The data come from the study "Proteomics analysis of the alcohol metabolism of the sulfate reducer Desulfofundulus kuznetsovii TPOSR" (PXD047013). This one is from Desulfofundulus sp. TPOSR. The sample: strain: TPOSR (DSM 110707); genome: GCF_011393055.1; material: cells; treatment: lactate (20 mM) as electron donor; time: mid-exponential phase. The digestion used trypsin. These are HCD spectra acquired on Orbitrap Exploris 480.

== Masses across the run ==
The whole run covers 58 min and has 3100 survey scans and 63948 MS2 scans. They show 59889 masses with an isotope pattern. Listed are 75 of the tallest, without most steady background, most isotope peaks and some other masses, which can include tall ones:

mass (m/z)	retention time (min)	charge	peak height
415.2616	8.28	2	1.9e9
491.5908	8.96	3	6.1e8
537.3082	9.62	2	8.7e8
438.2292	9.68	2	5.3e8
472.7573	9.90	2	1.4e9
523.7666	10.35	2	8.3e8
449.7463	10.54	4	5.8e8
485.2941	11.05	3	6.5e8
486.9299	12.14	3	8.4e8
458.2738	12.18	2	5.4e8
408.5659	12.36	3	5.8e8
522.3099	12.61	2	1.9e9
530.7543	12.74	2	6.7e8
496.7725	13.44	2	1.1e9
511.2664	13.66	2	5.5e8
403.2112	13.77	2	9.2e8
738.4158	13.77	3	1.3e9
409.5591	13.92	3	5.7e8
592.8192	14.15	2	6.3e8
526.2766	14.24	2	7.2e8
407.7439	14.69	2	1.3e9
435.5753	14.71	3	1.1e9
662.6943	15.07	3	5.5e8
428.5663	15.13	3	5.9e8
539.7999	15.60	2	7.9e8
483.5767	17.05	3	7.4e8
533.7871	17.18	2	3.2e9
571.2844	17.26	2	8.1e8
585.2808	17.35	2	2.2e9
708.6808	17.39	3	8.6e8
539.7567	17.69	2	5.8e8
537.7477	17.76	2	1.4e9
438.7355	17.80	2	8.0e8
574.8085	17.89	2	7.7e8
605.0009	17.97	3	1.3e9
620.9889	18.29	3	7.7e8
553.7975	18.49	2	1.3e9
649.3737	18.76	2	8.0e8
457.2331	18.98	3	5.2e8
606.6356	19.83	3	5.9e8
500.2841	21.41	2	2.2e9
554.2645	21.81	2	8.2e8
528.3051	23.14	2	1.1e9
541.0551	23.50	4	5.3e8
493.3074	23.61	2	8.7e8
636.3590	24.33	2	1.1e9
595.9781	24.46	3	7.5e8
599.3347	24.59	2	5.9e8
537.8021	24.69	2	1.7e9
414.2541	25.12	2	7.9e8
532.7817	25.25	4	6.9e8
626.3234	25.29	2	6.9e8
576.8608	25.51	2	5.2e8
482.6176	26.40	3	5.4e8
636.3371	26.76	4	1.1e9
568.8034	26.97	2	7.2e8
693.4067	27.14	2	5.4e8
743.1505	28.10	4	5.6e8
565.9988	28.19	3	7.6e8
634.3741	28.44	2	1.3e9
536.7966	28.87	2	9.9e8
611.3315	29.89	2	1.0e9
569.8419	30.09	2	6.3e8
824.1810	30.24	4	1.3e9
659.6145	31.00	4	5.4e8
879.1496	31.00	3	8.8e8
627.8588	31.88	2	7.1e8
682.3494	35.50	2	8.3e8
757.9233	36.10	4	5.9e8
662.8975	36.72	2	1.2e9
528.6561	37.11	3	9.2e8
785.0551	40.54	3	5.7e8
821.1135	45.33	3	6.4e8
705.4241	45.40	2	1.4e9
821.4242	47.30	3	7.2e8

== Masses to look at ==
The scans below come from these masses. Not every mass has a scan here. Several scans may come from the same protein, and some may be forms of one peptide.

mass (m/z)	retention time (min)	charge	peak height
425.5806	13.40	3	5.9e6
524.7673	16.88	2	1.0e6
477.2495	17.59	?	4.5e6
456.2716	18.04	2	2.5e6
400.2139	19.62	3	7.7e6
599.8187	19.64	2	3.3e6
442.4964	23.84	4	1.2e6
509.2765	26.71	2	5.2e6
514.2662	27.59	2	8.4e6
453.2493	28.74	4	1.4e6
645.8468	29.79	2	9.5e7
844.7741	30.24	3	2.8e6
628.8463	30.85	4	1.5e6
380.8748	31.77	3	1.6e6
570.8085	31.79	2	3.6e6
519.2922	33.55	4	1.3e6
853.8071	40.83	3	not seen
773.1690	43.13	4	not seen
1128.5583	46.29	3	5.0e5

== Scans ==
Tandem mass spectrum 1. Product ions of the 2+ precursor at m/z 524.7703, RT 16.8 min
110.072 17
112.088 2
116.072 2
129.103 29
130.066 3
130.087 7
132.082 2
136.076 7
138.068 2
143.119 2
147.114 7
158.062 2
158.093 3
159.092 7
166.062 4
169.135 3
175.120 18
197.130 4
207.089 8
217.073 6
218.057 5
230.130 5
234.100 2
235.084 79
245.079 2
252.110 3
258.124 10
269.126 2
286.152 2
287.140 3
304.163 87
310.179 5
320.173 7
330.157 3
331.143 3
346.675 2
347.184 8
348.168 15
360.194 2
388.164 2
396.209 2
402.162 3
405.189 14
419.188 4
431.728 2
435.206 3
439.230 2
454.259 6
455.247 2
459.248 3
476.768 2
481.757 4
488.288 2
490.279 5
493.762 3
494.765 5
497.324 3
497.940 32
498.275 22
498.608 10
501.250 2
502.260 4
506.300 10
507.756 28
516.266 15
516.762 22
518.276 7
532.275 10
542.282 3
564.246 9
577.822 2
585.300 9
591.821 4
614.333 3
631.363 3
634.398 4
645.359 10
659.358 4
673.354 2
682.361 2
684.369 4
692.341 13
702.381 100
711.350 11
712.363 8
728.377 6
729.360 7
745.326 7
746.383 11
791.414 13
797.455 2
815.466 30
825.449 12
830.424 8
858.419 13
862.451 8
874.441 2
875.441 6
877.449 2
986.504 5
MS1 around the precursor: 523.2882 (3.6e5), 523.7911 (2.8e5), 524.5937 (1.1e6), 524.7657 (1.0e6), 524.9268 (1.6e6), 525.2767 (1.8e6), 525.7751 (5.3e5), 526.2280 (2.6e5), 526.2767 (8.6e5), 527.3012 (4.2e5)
Peptide call: WAVKEMER, very high, 99%
From: DNA segregation ATPase FtsK/SpoIIIE, S-DNA-T family (SAMN02745219_00374, A0A1M6BB59, Desulfofundulus thermosubterraneus)
Assignments: 112.088 (imm. R-NH3) | 158.093 (y1-NH3+) | 159.092 (imm. W) | 175.120 (y1+) | 230.130 (a2+) | 258.124 (b2+) | 286.152 (y2-H2O+) | 287.140 (y2-NH3+) | 304.163 (y2+) | 346.675 (y5++) | 396.209 (y6++) | 431.728 (y7++) | 435.206 (y3+) | 564.246 (y4+) | 614.333 (b5+) | 692.341 (y5+) | 791.414 (y6+) | 862.451 (y7+)

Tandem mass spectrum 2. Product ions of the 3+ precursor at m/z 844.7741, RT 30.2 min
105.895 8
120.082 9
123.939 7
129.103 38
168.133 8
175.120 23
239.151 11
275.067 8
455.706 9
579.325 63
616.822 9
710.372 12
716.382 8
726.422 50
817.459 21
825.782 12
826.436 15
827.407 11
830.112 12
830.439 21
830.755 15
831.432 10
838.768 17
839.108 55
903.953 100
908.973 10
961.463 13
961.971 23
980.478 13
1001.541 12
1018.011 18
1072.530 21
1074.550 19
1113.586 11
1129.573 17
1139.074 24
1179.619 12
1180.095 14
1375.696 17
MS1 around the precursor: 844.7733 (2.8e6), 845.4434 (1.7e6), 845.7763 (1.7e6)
Peptide call: VRELIDMGAQFDRENGQLALTR, very high, 99%
From: L-aspartate oxidase (SAMN02745219_01075, A0A1M6DZP8, Desulfofundulus thermosubterraneus)
Assignments: 120.082 (imm. F) | 175.120 (y1+) | 239.151 (b2-NH3+) | 579.325 (y10++) | 710.372 (y12++) | 726.422 (b6+) | 838.768 (precursor-H2O+++) | 839.108 (precursor-NH3+++) | 903.953 (y16++) | 961.463 (y17++) | 961.971 (y17++ isotope) | 980.478 (b17++) | 1001.541 (y9+) | 1018.011 (y18++) | 1072.530 (b19++) | 1074.550 (y19++) | 1113.586 (b10+) | 1139.074 (y20++) | 1179.619 (b21++)

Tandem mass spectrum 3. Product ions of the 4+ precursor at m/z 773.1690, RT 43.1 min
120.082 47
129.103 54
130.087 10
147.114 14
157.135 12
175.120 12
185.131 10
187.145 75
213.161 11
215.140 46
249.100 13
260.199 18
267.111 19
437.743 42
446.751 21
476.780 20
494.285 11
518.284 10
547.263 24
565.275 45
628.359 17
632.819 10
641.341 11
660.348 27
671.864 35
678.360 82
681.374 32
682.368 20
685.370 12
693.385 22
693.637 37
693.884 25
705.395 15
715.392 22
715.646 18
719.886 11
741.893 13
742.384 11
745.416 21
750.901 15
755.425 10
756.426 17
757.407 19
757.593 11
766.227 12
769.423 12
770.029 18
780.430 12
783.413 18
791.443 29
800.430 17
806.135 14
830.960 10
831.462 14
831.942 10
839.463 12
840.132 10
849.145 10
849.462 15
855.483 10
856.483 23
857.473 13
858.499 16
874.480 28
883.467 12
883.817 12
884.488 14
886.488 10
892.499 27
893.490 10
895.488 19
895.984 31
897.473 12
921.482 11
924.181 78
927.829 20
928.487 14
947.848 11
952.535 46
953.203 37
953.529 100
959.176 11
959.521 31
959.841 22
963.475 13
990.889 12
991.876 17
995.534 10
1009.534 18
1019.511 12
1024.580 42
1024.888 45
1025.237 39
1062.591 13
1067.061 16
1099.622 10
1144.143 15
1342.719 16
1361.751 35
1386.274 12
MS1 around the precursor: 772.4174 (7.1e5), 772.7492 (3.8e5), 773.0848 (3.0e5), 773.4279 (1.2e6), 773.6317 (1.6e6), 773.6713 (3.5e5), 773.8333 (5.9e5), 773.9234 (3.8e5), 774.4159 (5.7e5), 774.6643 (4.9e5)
Peptide call: TILDMGGAEKLLGKGDMLFFPVGAPKPMR, high, 90%
From: DNA segregation ATPase FtsK/SpoIIIE, S-DNA-T family (SAMN02745219_00374, A0A1M6BB59, Desulfofundulus thermosubterraneus)
Assignments: 120.082 (imm. F) | 175.120 (y1+) | 187.145 (a2+) | 215.140 (b2+) | 476.780 (y9++) | 628.359 (y5+) | 641.341 (b13-H2O++) | 671.864 (y12-NH3++) | 682.368 (y6-NH3+) | 705.395 (b14-H2O++) | 756.426 (y7+) | 800.430 (b16++) | 831.942 (y15++) | 839.463 (y24+++) | 855.483 (y8+) | 895.984 (y16++) | 921.482 (y26+++) | 952.535 (y9+) | 959.176 (y27+++) | 1099.622 (y10+) | 1342.719 (y12-NH3+)
Probable second peptide in the scan: EHGLQIITLSPEEKAAWDKILKPIQDKYVEELK (5+), giving 147.114 (y1+) | 260.199 (y2+) | 267.111 (b2+) | 518.284 (y4+) | 565.275 (b5+) | 678.360 (b6+) | 791.443 (b7+) | 892.499 (b8+)

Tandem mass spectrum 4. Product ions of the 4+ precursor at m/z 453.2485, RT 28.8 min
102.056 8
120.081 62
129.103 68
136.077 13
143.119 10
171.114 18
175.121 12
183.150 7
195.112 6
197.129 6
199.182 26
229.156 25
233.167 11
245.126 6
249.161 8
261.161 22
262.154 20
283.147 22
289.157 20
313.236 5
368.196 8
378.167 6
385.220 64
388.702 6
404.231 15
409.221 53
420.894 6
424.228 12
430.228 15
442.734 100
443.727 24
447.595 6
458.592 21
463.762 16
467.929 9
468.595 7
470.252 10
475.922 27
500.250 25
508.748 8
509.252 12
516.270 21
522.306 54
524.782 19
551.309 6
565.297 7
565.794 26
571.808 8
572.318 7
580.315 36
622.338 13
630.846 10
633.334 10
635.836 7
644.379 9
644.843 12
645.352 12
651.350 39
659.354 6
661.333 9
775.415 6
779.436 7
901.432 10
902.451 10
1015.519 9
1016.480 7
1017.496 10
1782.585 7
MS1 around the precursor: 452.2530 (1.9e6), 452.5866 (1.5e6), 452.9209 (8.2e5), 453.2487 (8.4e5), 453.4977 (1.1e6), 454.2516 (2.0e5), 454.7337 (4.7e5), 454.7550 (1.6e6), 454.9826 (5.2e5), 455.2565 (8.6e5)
Peptide call: RLDERVDFKELFSR, very high, 99%
From: Small integral membrane protein (SAMN02745219_02203, A0A1M6I550, Desulfofundulus thermosubterraneus)
Assignments: 102.056 (imm. E) | 120.081 (imm. F) | 175.121 (y1+) | 233.167 (internal LF-CO) | 245.126 (y2-NH3+) | 261.161 (internal LF) | 262.154 (y2+) | 368.196 (b3-NH3+) | 385.220 (b3+) | 409.221 (y3+) | 430.228 (b10+++) | 442.734 (b7++) | 463.762 (y7++) | 467.929 (b11+++) | 475.922 (y11+++) | 500.250 (internal DERV) | 516.270 (b8++) | 522.306 (y4+) | 571.808 (b9-NH3++) | 580.315 (b9++) | 633.334 (y5-H2O+) | 635.836 (b10-H2O++) | 644.843 (b10++) | 651.350 (y5+) | 779.436 (y6+)

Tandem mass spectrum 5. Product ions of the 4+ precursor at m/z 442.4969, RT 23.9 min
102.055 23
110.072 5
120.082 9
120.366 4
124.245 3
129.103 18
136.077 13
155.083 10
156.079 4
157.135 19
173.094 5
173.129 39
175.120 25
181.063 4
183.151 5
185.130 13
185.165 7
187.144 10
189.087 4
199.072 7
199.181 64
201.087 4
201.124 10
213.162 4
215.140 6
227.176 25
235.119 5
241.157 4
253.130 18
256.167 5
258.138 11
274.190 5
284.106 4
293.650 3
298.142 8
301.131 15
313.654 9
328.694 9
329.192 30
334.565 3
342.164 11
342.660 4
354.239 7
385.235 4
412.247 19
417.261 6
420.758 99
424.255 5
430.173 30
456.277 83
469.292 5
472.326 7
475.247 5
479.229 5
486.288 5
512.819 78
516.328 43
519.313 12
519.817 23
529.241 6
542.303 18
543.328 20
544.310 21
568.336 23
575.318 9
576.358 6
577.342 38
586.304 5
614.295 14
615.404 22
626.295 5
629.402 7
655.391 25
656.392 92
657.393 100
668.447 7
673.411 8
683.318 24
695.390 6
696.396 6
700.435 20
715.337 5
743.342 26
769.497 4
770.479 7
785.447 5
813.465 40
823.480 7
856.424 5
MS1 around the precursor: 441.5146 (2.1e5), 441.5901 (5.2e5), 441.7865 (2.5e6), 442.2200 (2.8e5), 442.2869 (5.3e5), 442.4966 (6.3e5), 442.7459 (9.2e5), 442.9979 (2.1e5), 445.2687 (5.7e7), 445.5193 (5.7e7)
Peptide call: YHELAELAPRDVVVR, very high, 99%
From: L-aspartate oxidase (SAMN02745219_01075, A0A1M6DZP8, Desulfofundulus thermosubterraneus)
Assignments: 102.055 (imm. E) | 110.072 (imm. H) | 136.077 (imm. Y) | 175.120 (y1+) | 274.190 (y2+) | 301.131 (b2+) | 412.247 (y7-NH3++) | 420.758 (y7++) | 430.173 (b3+) | 456.277 (y8++) | 472.326 (y4+) | 512.819 (y9++) | 568.336 (y10-H2O++) | 577.342 (y10++) | 586.304 (a5+) | 614.295 (b5+) | 743.342 (b6+) | 823.480 (y7-NH3+) | 856.424 (b7+)

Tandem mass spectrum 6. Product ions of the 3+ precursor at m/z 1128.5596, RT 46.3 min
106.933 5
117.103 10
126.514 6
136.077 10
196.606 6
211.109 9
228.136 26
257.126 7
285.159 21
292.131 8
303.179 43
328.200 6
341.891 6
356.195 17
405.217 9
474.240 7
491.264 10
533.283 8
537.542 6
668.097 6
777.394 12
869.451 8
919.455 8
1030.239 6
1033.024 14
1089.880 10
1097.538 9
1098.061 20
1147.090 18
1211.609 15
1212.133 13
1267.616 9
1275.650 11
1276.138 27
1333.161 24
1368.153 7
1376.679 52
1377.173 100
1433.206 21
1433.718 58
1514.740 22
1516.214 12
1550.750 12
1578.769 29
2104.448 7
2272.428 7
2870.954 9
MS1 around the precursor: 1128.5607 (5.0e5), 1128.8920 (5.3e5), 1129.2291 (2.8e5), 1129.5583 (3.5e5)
Peptide call: VQGAYLSDQEVENLTSFLREQAQPVYDQR, very high, 99%
From: DNA segregation ATPase FtsK/SpoIIIE, S-DNA-T family (SAMN02745219_00374, A0A1M6BB59, Desulfofundulus thermosubterraneus)
Assignments: 136.077 (imm. Y) | 211.109 (b2-NH3+) | 228.136 (b2+) | 257.126 (internal QGA) | 285.159 (b3+) | 292.131 (internal GAY) | 303.179 (y2+) | 328.200 (a4+) | 356.195 (b4+) | 405.217 (internal GAYL) | 777.394 (y6+) | 919.455 (y15++) | 1033.024 (y17++) | 1097.538 (y18++) | 1147.090 (y19++) | 1211.609 (y20++) | 1275.650 (y21++) | 1333.161 (y22++) | 1368.153 (y23-NH3++) | 1376.679 (y23++) | 1377.173 (y23++ isotope) | 1433.206 (y24++) | 1433.718 (y24++ isotope) | 1514.740 (y25++) | 1578.769 (y27++)

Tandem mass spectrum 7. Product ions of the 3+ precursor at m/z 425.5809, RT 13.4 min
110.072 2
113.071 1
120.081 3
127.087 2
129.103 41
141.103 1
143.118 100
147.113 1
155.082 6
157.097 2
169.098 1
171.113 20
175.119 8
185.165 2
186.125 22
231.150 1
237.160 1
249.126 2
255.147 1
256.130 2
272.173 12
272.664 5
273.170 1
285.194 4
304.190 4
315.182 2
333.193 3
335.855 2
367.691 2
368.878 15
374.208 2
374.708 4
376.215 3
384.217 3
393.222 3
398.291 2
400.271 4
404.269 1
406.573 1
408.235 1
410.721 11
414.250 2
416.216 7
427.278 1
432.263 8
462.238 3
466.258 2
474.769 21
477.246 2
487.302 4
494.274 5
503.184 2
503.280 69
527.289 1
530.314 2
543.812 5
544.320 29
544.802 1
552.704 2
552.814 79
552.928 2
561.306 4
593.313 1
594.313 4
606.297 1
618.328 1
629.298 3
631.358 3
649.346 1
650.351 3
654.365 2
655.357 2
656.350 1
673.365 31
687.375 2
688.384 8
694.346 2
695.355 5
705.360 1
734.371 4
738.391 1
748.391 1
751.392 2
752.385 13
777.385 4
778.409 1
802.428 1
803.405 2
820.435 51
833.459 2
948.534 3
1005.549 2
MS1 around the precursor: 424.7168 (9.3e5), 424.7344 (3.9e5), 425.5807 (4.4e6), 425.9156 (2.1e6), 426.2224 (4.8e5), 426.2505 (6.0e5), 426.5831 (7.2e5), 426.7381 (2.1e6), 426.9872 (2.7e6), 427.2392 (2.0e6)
Peptide call: GIVGKFEGSKPR, very high, 99%
From: DNA segregation ATPase FtsK/SpoIIIE, S-DNA-T family (SAMN02745219_00374, A0A1M6BB59, Desulfofundulus thermosubterraneus)
Assignments: 120.081 (imm. F) | 129.103 (internal VG-CO) | 143.118 (a2+) | 157.097 (internal VG) | 171.113 (b2+) | 175.119 (y1+) | 186.125 (internal GK) | 255.147 (y2-NH3+) | 272.173 (y2+) | 272.664 (y5++) | 285.194 (internal VGK) | 333.193 (internal GKF) | 335.855 (y9+++) | 368.878 (y10+++) | 400.271 (y3+) | 406.573 (y11+++) | 410.721 (y7++) | 432.263 (internal VGKF) | 462.238 (internal GKFE) | 466.258 (y8-NH3++) | 474.769 (y8++) | 487.302 (y4+) | 494.274 (y9-H2O++) | 503.280 (y9++) | 543.812 (y10-H2O++) | 544.320 (y5+) | 552.814 (y10++) | 655.357 (y6-H2O+) | 673.365 (y6+) | 802.428 (y7-H2O+) | 803.405 (y7-NH3+) | 820.435 (y7+) | 948.534 (y8+) | 1005.549 (y9+)

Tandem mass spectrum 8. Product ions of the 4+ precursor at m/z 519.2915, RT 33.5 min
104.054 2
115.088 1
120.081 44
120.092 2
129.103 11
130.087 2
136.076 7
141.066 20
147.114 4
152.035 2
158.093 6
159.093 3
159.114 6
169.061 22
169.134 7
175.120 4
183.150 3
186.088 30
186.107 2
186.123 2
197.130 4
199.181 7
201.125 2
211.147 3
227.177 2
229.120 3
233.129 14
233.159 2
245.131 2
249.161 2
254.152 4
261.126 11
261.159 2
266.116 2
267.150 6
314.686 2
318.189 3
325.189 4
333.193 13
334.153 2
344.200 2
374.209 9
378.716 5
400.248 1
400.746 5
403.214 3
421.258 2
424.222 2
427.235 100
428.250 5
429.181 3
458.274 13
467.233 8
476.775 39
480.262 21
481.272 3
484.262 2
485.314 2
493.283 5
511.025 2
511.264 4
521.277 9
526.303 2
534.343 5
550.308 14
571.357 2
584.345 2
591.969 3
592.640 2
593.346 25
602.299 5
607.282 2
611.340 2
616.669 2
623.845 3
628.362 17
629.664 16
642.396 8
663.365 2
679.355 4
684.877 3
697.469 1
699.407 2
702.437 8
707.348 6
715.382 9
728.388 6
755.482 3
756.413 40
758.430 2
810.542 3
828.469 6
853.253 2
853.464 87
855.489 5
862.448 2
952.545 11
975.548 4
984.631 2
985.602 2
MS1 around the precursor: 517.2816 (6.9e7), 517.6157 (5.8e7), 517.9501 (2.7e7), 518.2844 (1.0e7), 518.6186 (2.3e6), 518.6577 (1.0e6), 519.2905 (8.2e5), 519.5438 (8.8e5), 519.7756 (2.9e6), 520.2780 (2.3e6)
Against scan 3, this peptide measures about 1015.51 Da lighter. The peaks in common include scan 3's y1+, y5+, y7+, y8+, y9+ and y9++.
Peptide call: LLGKGDMLFFPVGAPKPMR, very high, 99%
From: DNA segregation ATPase FtsK/SpoIIIE, S-DNA-T family (SAMN02745219_00374, A0A1M6BB59, Desulfofundulus thermosubterraneus)
Assignments: 104.054 (imm. M) | 120.081 (imm. F) | 158.093 (y1-NH3+) | 175.120 (y1+) | 199.181 (a2+) | 227.177 (b2+) | 254.152 (internal PVG) | 314.686 (y5++) | 318.189 (y9+++) | 325.189 (internal PVGA) | 344.200 (internal FPV) | 378.716 (y7++) | 403.214 (y3+) | 428.250 (y8++) | 476.775 (y9++) | 550.308 (y10++) | 584.345 (b6+) | 611.340 (y5-NH3+) | 616.669 (y17+++) | 623.845 (y11++) | 628.362 (y5+) | 699.407 (y6+) | 715.382 (b7+) | 756.413 (y7+) | 828.469 (b8+) | 855.489 (y8+) | 952.545 (y9+) | 975.548 (b9+)

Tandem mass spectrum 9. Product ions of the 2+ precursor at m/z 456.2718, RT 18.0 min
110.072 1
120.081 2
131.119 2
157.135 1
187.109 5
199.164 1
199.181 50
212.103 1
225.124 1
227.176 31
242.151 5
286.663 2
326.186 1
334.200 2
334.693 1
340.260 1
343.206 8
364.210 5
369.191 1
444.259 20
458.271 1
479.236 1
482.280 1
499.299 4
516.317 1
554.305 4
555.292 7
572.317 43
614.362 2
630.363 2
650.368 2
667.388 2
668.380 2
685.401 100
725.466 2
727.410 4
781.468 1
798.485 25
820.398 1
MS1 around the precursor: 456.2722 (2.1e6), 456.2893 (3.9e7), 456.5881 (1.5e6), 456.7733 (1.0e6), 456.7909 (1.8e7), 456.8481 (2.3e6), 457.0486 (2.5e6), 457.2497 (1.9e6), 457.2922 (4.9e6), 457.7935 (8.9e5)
Peptide call: LAPNIEVR, high, 90%
From: L-aspartate oxidase (SAMN02745219_01075, A0A1M6DZP8, Desulfofundulus thermosubterraneus)
Assignments: 157.135 (a2+) | 364.210 (y6++) | 516.317 (y4+) | 630.363 (y5+) | 727.410 (y6+)

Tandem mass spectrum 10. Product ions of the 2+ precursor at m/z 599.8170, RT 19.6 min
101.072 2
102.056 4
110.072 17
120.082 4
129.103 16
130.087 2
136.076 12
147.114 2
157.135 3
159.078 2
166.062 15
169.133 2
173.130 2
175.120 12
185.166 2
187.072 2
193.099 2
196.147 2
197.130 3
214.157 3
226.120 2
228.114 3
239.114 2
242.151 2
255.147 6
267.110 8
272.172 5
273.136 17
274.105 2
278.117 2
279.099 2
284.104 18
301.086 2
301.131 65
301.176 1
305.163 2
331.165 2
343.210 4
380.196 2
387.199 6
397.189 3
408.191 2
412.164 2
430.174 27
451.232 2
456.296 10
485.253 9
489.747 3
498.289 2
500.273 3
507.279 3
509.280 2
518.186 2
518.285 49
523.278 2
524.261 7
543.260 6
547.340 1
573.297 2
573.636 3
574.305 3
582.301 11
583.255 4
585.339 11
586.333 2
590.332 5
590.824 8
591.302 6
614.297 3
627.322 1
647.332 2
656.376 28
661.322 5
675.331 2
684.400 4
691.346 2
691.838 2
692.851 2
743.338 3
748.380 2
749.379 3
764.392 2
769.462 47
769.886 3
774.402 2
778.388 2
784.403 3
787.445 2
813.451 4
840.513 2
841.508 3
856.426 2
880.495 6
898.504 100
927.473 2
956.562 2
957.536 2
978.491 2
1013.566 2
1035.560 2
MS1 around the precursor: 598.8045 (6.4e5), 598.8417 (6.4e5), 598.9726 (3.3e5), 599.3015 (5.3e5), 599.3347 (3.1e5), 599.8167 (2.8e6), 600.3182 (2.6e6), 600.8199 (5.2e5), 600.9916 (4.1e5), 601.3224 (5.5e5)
Relative to scan 5, the neutral mass is about 568.34 Da lighter. The peaks in common include that scan's b2+, b3+, b5+, b6+, b7+ and y1+.
Peptide call: YHELAELAPR, very high, 99%
From: L-aspartate oxidase (SAMN02745219_01075, A0A1M6DZP8, Desulfofundulus thermosubterraneus)
Assignments: 102.056 (imm. E) | 110.072 (imm. H) | 136.076 (imm. Y) | 175.120 (y1+) | 239.114 (internal HE-CO) | 255.147 (y2-NH3+) | 267.110 (internal HE) | 272.172 (y2+) | 273.136 (a2+) | 301.131 (b2+) | 343.210 (y3+) | 380.196 (internal HEL) | 412.164 (b3-H2O+) | 430.174 (b3+) | 451.232 (internal HELA) | 456.296 (y4+) | 509.280 (y9-H2O++) | 518.285 (y9++) | 543.260 (b4+) | 585.339 (y5+) | 591.302 (precursor-NH3++) | 614.297 (b5+) | 656.376 (y6+) | 743.338 (b6+) | 769.462 (y7+) | 856.426 (b7+) | 880.495 (y8-H2O+) | 898.504 (y8+) | 1035.560 (y9+)

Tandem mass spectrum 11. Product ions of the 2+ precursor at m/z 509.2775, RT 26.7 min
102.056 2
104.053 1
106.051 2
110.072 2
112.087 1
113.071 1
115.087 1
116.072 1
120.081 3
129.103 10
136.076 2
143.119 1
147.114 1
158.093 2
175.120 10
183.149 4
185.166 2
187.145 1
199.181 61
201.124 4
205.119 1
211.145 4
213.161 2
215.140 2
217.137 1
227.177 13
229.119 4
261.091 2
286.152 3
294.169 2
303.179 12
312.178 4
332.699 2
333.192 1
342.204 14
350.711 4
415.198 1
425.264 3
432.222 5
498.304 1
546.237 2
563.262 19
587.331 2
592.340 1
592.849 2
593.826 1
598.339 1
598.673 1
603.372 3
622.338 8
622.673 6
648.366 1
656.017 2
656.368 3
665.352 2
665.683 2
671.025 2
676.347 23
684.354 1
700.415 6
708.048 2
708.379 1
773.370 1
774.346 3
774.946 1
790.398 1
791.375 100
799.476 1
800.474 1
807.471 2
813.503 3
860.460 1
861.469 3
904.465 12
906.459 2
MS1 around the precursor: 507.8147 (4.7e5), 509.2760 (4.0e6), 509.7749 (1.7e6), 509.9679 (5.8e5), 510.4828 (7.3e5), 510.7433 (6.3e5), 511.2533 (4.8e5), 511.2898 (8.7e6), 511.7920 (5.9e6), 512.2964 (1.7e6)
Peptide call: LIDIMEQR, very high, 99%
From: DNA segregation ATPase FtsK/SpoIIIE, S-DNA-T family (SAMN02745219_00374, A0A1M6BB59, Desulfofundulus thermosubterraneus)
Assignments: 102.056 (imm. E) | 104.053 (imm. M) | 112.087 (imm. R-NH3) | 158.093 (y1-NH3+) | 175.120 (y1+) | 199.181 (a2+) | 201.124 (internal ID-CO) | 227.177 (b2+) | 229.119 (internal ID) | 261.091 (internal ME) | 286.152 (y2-NH3+) | 303.179 (y2+) | 342.204 (b3+) | 415.198 (y3-NH3+) | 432.222 (y3+) | 546.237 (y4-NH3+) | 563.262 (y4+) | 676.347 (y5+) | 773.370 (y6-H2O+) | 774.346 (y6-NH3+) | 791.375 (y6+) | 904.465 (y7+)

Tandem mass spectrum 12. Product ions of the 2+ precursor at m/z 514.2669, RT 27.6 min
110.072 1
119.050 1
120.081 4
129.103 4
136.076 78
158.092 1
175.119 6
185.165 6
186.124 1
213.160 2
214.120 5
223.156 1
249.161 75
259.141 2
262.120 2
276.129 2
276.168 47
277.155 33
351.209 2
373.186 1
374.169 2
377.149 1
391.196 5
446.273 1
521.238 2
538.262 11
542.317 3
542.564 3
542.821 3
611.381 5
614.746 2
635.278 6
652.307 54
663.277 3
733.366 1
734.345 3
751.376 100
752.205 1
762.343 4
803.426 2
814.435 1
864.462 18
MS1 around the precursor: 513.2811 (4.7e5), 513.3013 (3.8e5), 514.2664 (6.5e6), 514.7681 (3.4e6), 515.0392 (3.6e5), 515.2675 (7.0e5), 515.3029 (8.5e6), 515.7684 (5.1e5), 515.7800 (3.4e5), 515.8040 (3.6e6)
Peptide call: YLVNFDTR, very high, 99%
From: L-aspartate oxidase (SAMN02745219_01075, A0A1M6DZP8, Desulfofundulus thermosubterraneus)
Assignments: 120.081 (imm. F) | 136.076 (imm. Y) | 158.092 (y1-NH3+) | 175.119 (y1+) | 185.165 (internal LV-CO) | 186.124 (internal VN-CO) | 213.160 (internal LV) | 214.120 (internal VN) | 249.161 (a2+) | 262.120 (internal NF) | 276.168 (y2+) | 277.155 (b2+) | 373.186 (y3-H2O+) | 374.169 (y3-NH3+) | 377.149 (internal NFD) | 391.196 (y3+) | 521.238 (y4-NH3+) | 538.262 (y4+) | 635.278 (y5-NH3+) | 652.307 (y5+) | 733.366 (y6-H2O+) | 751.376 (y6+) | 864.462 (y7+)

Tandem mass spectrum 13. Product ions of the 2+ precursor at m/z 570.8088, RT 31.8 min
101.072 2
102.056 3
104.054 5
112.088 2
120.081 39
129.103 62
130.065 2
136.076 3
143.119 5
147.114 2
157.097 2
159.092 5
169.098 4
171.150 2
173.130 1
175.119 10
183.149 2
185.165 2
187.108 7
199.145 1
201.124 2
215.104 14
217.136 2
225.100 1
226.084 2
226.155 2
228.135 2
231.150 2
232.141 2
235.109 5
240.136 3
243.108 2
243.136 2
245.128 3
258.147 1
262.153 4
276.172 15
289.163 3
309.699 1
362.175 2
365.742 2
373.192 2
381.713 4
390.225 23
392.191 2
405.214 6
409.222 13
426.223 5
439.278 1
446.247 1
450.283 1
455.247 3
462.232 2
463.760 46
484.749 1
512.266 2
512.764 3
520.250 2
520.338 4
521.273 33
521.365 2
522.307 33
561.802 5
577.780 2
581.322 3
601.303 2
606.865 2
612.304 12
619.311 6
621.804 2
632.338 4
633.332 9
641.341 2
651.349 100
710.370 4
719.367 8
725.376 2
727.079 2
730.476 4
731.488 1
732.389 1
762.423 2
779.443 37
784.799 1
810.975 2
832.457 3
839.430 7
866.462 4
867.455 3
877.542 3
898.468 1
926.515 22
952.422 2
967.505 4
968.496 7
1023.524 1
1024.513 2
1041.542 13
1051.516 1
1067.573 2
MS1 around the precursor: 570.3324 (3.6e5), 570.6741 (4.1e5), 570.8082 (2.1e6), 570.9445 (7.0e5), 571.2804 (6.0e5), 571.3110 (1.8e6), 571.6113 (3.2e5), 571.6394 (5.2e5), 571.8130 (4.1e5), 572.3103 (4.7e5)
Against scan 4, the neutral mass is about 669.36 Da lighter. The peaks in common include that scan's y1+, y2+, y3+, y4+, y5+, y6+ and y7++.
Peptide call: VDFKELFSR, very high, 99%
From: Small integral membrane protein (SAMN02745219_02203, A0A1M6I550, Desulfofundulus thermosubterraneus)
Assignments: 102.056 (imm. E) | 112.088 (imm. R-NH3) | 120.081 (imm. F) | 175.119 (y1+) | 187.108 (a2+) | 215.104 (b2+) | 235.109 (internal FS) | 240.136 (internal KE-H2O) | 243.136 (internal EL) | 245.128 (y2-NH3+) | 258.147 (internal KE) | 262.153 (y2+) | 276.172 (internal FK) | 362.175 (b3+) | 381.713 (y6-NH3++) | 390.225 (y6++) | 392.191 (y3-NH3+) | 405.214 (internal FKE) | 409.222 (y3+) | 455.247 (y7-NH3++) | 463.760 (y7++) | 512.266 (y8-H2O++) | 512.764 (y8-NH3++) | 521.273 (y8++) | 522.307 (y4+) | 561.802 (precursor-H2O++) | 601.303 (b5-H2O+) | 619.311 (b5+) | 633.332 (y5-H2O+) | 651.349 (y5+) | 732.389 (b6+) | 762.423 (y6-NH3+) | 779.443 (y6+) | 926.515 (y7+) | 1023.524 (y8-H2O+) | 1024.513 (y8-NH3+) | 1041.542 (y8+)

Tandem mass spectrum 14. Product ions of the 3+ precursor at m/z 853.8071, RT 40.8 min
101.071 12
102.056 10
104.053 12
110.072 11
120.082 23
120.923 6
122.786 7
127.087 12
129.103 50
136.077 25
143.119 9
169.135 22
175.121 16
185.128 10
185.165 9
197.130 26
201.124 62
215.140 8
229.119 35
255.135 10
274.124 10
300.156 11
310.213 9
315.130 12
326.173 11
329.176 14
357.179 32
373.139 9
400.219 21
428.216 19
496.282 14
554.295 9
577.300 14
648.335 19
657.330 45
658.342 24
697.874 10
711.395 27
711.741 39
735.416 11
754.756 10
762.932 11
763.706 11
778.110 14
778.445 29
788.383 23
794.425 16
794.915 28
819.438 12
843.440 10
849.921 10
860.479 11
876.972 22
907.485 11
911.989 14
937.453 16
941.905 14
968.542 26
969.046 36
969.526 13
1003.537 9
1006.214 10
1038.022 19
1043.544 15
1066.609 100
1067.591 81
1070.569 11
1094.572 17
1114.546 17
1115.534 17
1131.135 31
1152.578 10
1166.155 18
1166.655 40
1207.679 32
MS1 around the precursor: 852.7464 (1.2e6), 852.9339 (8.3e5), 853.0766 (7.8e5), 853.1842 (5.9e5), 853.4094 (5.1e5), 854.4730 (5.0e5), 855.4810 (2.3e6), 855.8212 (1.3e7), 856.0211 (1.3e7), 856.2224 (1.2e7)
Peptide call: DIAGAPVIADLGKMPHLLVAGATGSGK, high, 90%
From: DNA segregation ATPase FtsK/SpoIIIE, S-DNA-T family (SAMN02745219_00374, A0A1M6BB59, Desulfofundulus thermosubterraneus)
Assignments: 104.053 (imm. M) | 110.072 (imm. H) | 129.103 (y1-H2O+) | 201.124 (a2+) | 229.119 (b2+) | 300.156 (b3+) | 310.213 (internal PVI) | 357.179 (b4+) | 400.219 (a5+) | 428.216 (b5+) | 496.282 (internal PVIAD) | 577.300 (y7+) | 648.335 (y8+) | 860.479 (y10+) | 911.989 (y19++) | 968.542 (y20++) | 969.046 (y20++ isotope) | 1066.609 (y22++) | 1166.155 (y25++) | 1166.655 (y25++ isotope) | 1207.679 (y13+)

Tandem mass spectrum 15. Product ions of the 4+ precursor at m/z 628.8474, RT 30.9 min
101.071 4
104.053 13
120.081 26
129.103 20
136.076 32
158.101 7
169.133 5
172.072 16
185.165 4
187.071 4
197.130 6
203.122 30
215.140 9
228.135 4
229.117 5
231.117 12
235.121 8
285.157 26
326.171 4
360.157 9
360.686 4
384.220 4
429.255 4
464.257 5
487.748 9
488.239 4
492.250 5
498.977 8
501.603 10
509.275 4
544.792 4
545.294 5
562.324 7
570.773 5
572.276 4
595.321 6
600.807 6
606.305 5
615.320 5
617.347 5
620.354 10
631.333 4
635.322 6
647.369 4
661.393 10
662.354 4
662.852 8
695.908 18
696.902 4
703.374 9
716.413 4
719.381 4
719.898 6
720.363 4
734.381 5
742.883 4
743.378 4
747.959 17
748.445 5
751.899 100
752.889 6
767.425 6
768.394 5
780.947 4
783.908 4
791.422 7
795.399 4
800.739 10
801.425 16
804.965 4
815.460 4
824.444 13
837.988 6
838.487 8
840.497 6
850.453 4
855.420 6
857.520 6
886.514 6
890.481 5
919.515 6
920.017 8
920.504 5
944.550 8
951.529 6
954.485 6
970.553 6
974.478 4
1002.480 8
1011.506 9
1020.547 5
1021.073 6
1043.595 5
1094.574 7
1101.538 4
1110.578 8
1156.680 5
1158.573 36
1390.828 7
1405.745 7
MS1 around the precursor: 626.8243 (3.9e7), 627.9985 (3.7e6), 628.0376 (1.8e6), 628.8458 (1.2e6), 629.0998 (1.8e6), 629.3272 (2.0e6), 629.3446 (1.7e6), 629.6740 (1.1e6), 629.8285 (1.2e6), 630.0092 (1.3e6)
Peptide call: MVELTTYNGIPHLVSPVVTDAKK, very high, 99%
From: DNA segregation ATPase FtsK/SpoIIIE, S-DNA-T family (SAMN02745219_00374, A0A1M6BB59, Desulfofundulus thermosubterraneus)
Assignments: 104.053 (imm. M) | 129.103 (y1-H2O+) | 136.076 (imm. Y) | 203.122 (a2+) | 231.117 (b2+) | 285.157 (internal NGI) | 360.157 (b3+) | 429.255 (y8++) | 464.257 (y9-NH3++) | 545.294 (y5-NH3+) | 562.324 (y5+) | 647.369 (y12++) | 661.393 (y6+) | 695.908 (y13++) | 780.947 (y15++) | 837.988 (y16++) | 838.487 (y16++ isotope) | 840.497 (y8-NH3+) | 857.520 (y8+) | 919.515 (y17++) | 920.017 (y17++ isotope) | 944.550 (y9+) | 1020.547 (y19++) | 1043.595 (y10+) | 1110.578 (b21-H2O++) | 1156.680 (y11+) | 1390.828 (y13+)

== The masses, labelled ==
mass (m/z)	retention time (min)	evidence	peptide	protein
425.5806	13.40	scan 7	GIVGKFEGSKPR	DNA segregation ATPase FtsK/SpoIIIE, S-DNA-T family (A0A1M6BB59)
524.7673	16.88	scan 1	WAVKEMER	DNA segregation ATPase FtsK/SpoIIIE, S-DNA-T family (A0A1M6BB59)
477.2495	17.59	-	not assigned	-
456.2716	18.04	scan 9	LAPNIEVR	L-aspartate oxidase (A0A1M6DZP8)
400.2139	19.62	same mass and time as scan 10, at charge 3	YHELAELAPR	L-aspartate oxidase (A0A1M6DZP8)
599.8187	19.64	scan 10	YHELAELAPR	L-aspartate oxidase (A0A1M6DZP8)
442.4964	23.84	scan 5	YHELAELAPRDVVVR	L-aspartate oxidase (A0A1M6DZP8)
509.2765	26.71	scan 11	LIDIMEQR	DNA segregation ATPase FtsK/SpoIIIE, S-DNA-T family (A0A1M6BB59)
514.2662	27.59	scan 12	YLVNFDTR	L-aspartate oxidase (A0A1M6DZP8)
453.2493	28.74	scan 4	RLDERVDFKELFSR	Small integral membrane protein (A0A1M6I550)
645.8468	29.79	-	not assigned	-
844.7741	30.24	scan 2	VRELIDMGAQFDRENGQLALTR	L-aspartate oxidase (A0A1M6DZP8)
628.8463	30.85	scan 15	MVELTTYNGIPHLVSPVVTDAKK	DNA segregation ATPase FtsK/SpoIIIE, S-DNA-T family (A0A1M6BB59)
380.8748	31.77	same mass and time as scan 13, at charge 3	VDFKELFSR	Small integral membrane protein (A0A1M6I550)
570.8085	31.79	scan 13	VDFKELFSR	Small integral membrane protein (A0A1M6I550)
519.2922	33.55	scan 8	LLGKGDMLFFPVGAPKPMR	DNA segregation ATPase FtsK/SpoIIIE, S-DNA-T family (A0A1M6BB59)
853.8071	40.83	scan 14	DIAGAPVIADLGKMPHLLVAGATGSGK	DNA segregation ATPase FtsK/SpoIIIE, S-DNA-T family (A0A1M6BB59)
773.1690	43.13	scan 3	TILDMGGAEKLLGKGDMLFFPVGAPKPMR	DNA segregation ATPase FtsK/SpoIIIE, S-DNA-T family (A0A1M6BB59)
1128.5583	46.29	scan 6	VQGAYLSDQEVENLTSFLREQAQPVYDQR	DNA segregation ATPase FtsK/SpoIIIE, S-DNA-T family (A0A1M6BB59)

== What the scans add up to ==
- Scans 1, 3, 6, 7, 8, 11, 14 and 15: 8 peptides of DNA segregation ATPase FtsK/SpoIIIE, S-DNA-T family (SAMN02745219_00374, A0A1M6BB59, Desulfofundulus thermosubterraneus). These scans cover residues 394-420, 449-471, 478-485, 609-666 and 720-739 of its 756 residues.
- Scans 2, 5, 9, 10 and 12: 5 peptides of L-aspartate oxidase (SAMN02745219_01075, A0A1M6DZP8, Desulfofundulus thermosubterraneus). These scans cover residues 5-12, 105-126, 157-164 and 281-295 of its 526 residues.
- Scans 4 and 13: 2 peptides of Small integral membrane protein (SAMN02745219_02203, A0A1M6I550, Desulfofundulus thermosubterraneus). These scans cover residues 54-67 of its 72 residues.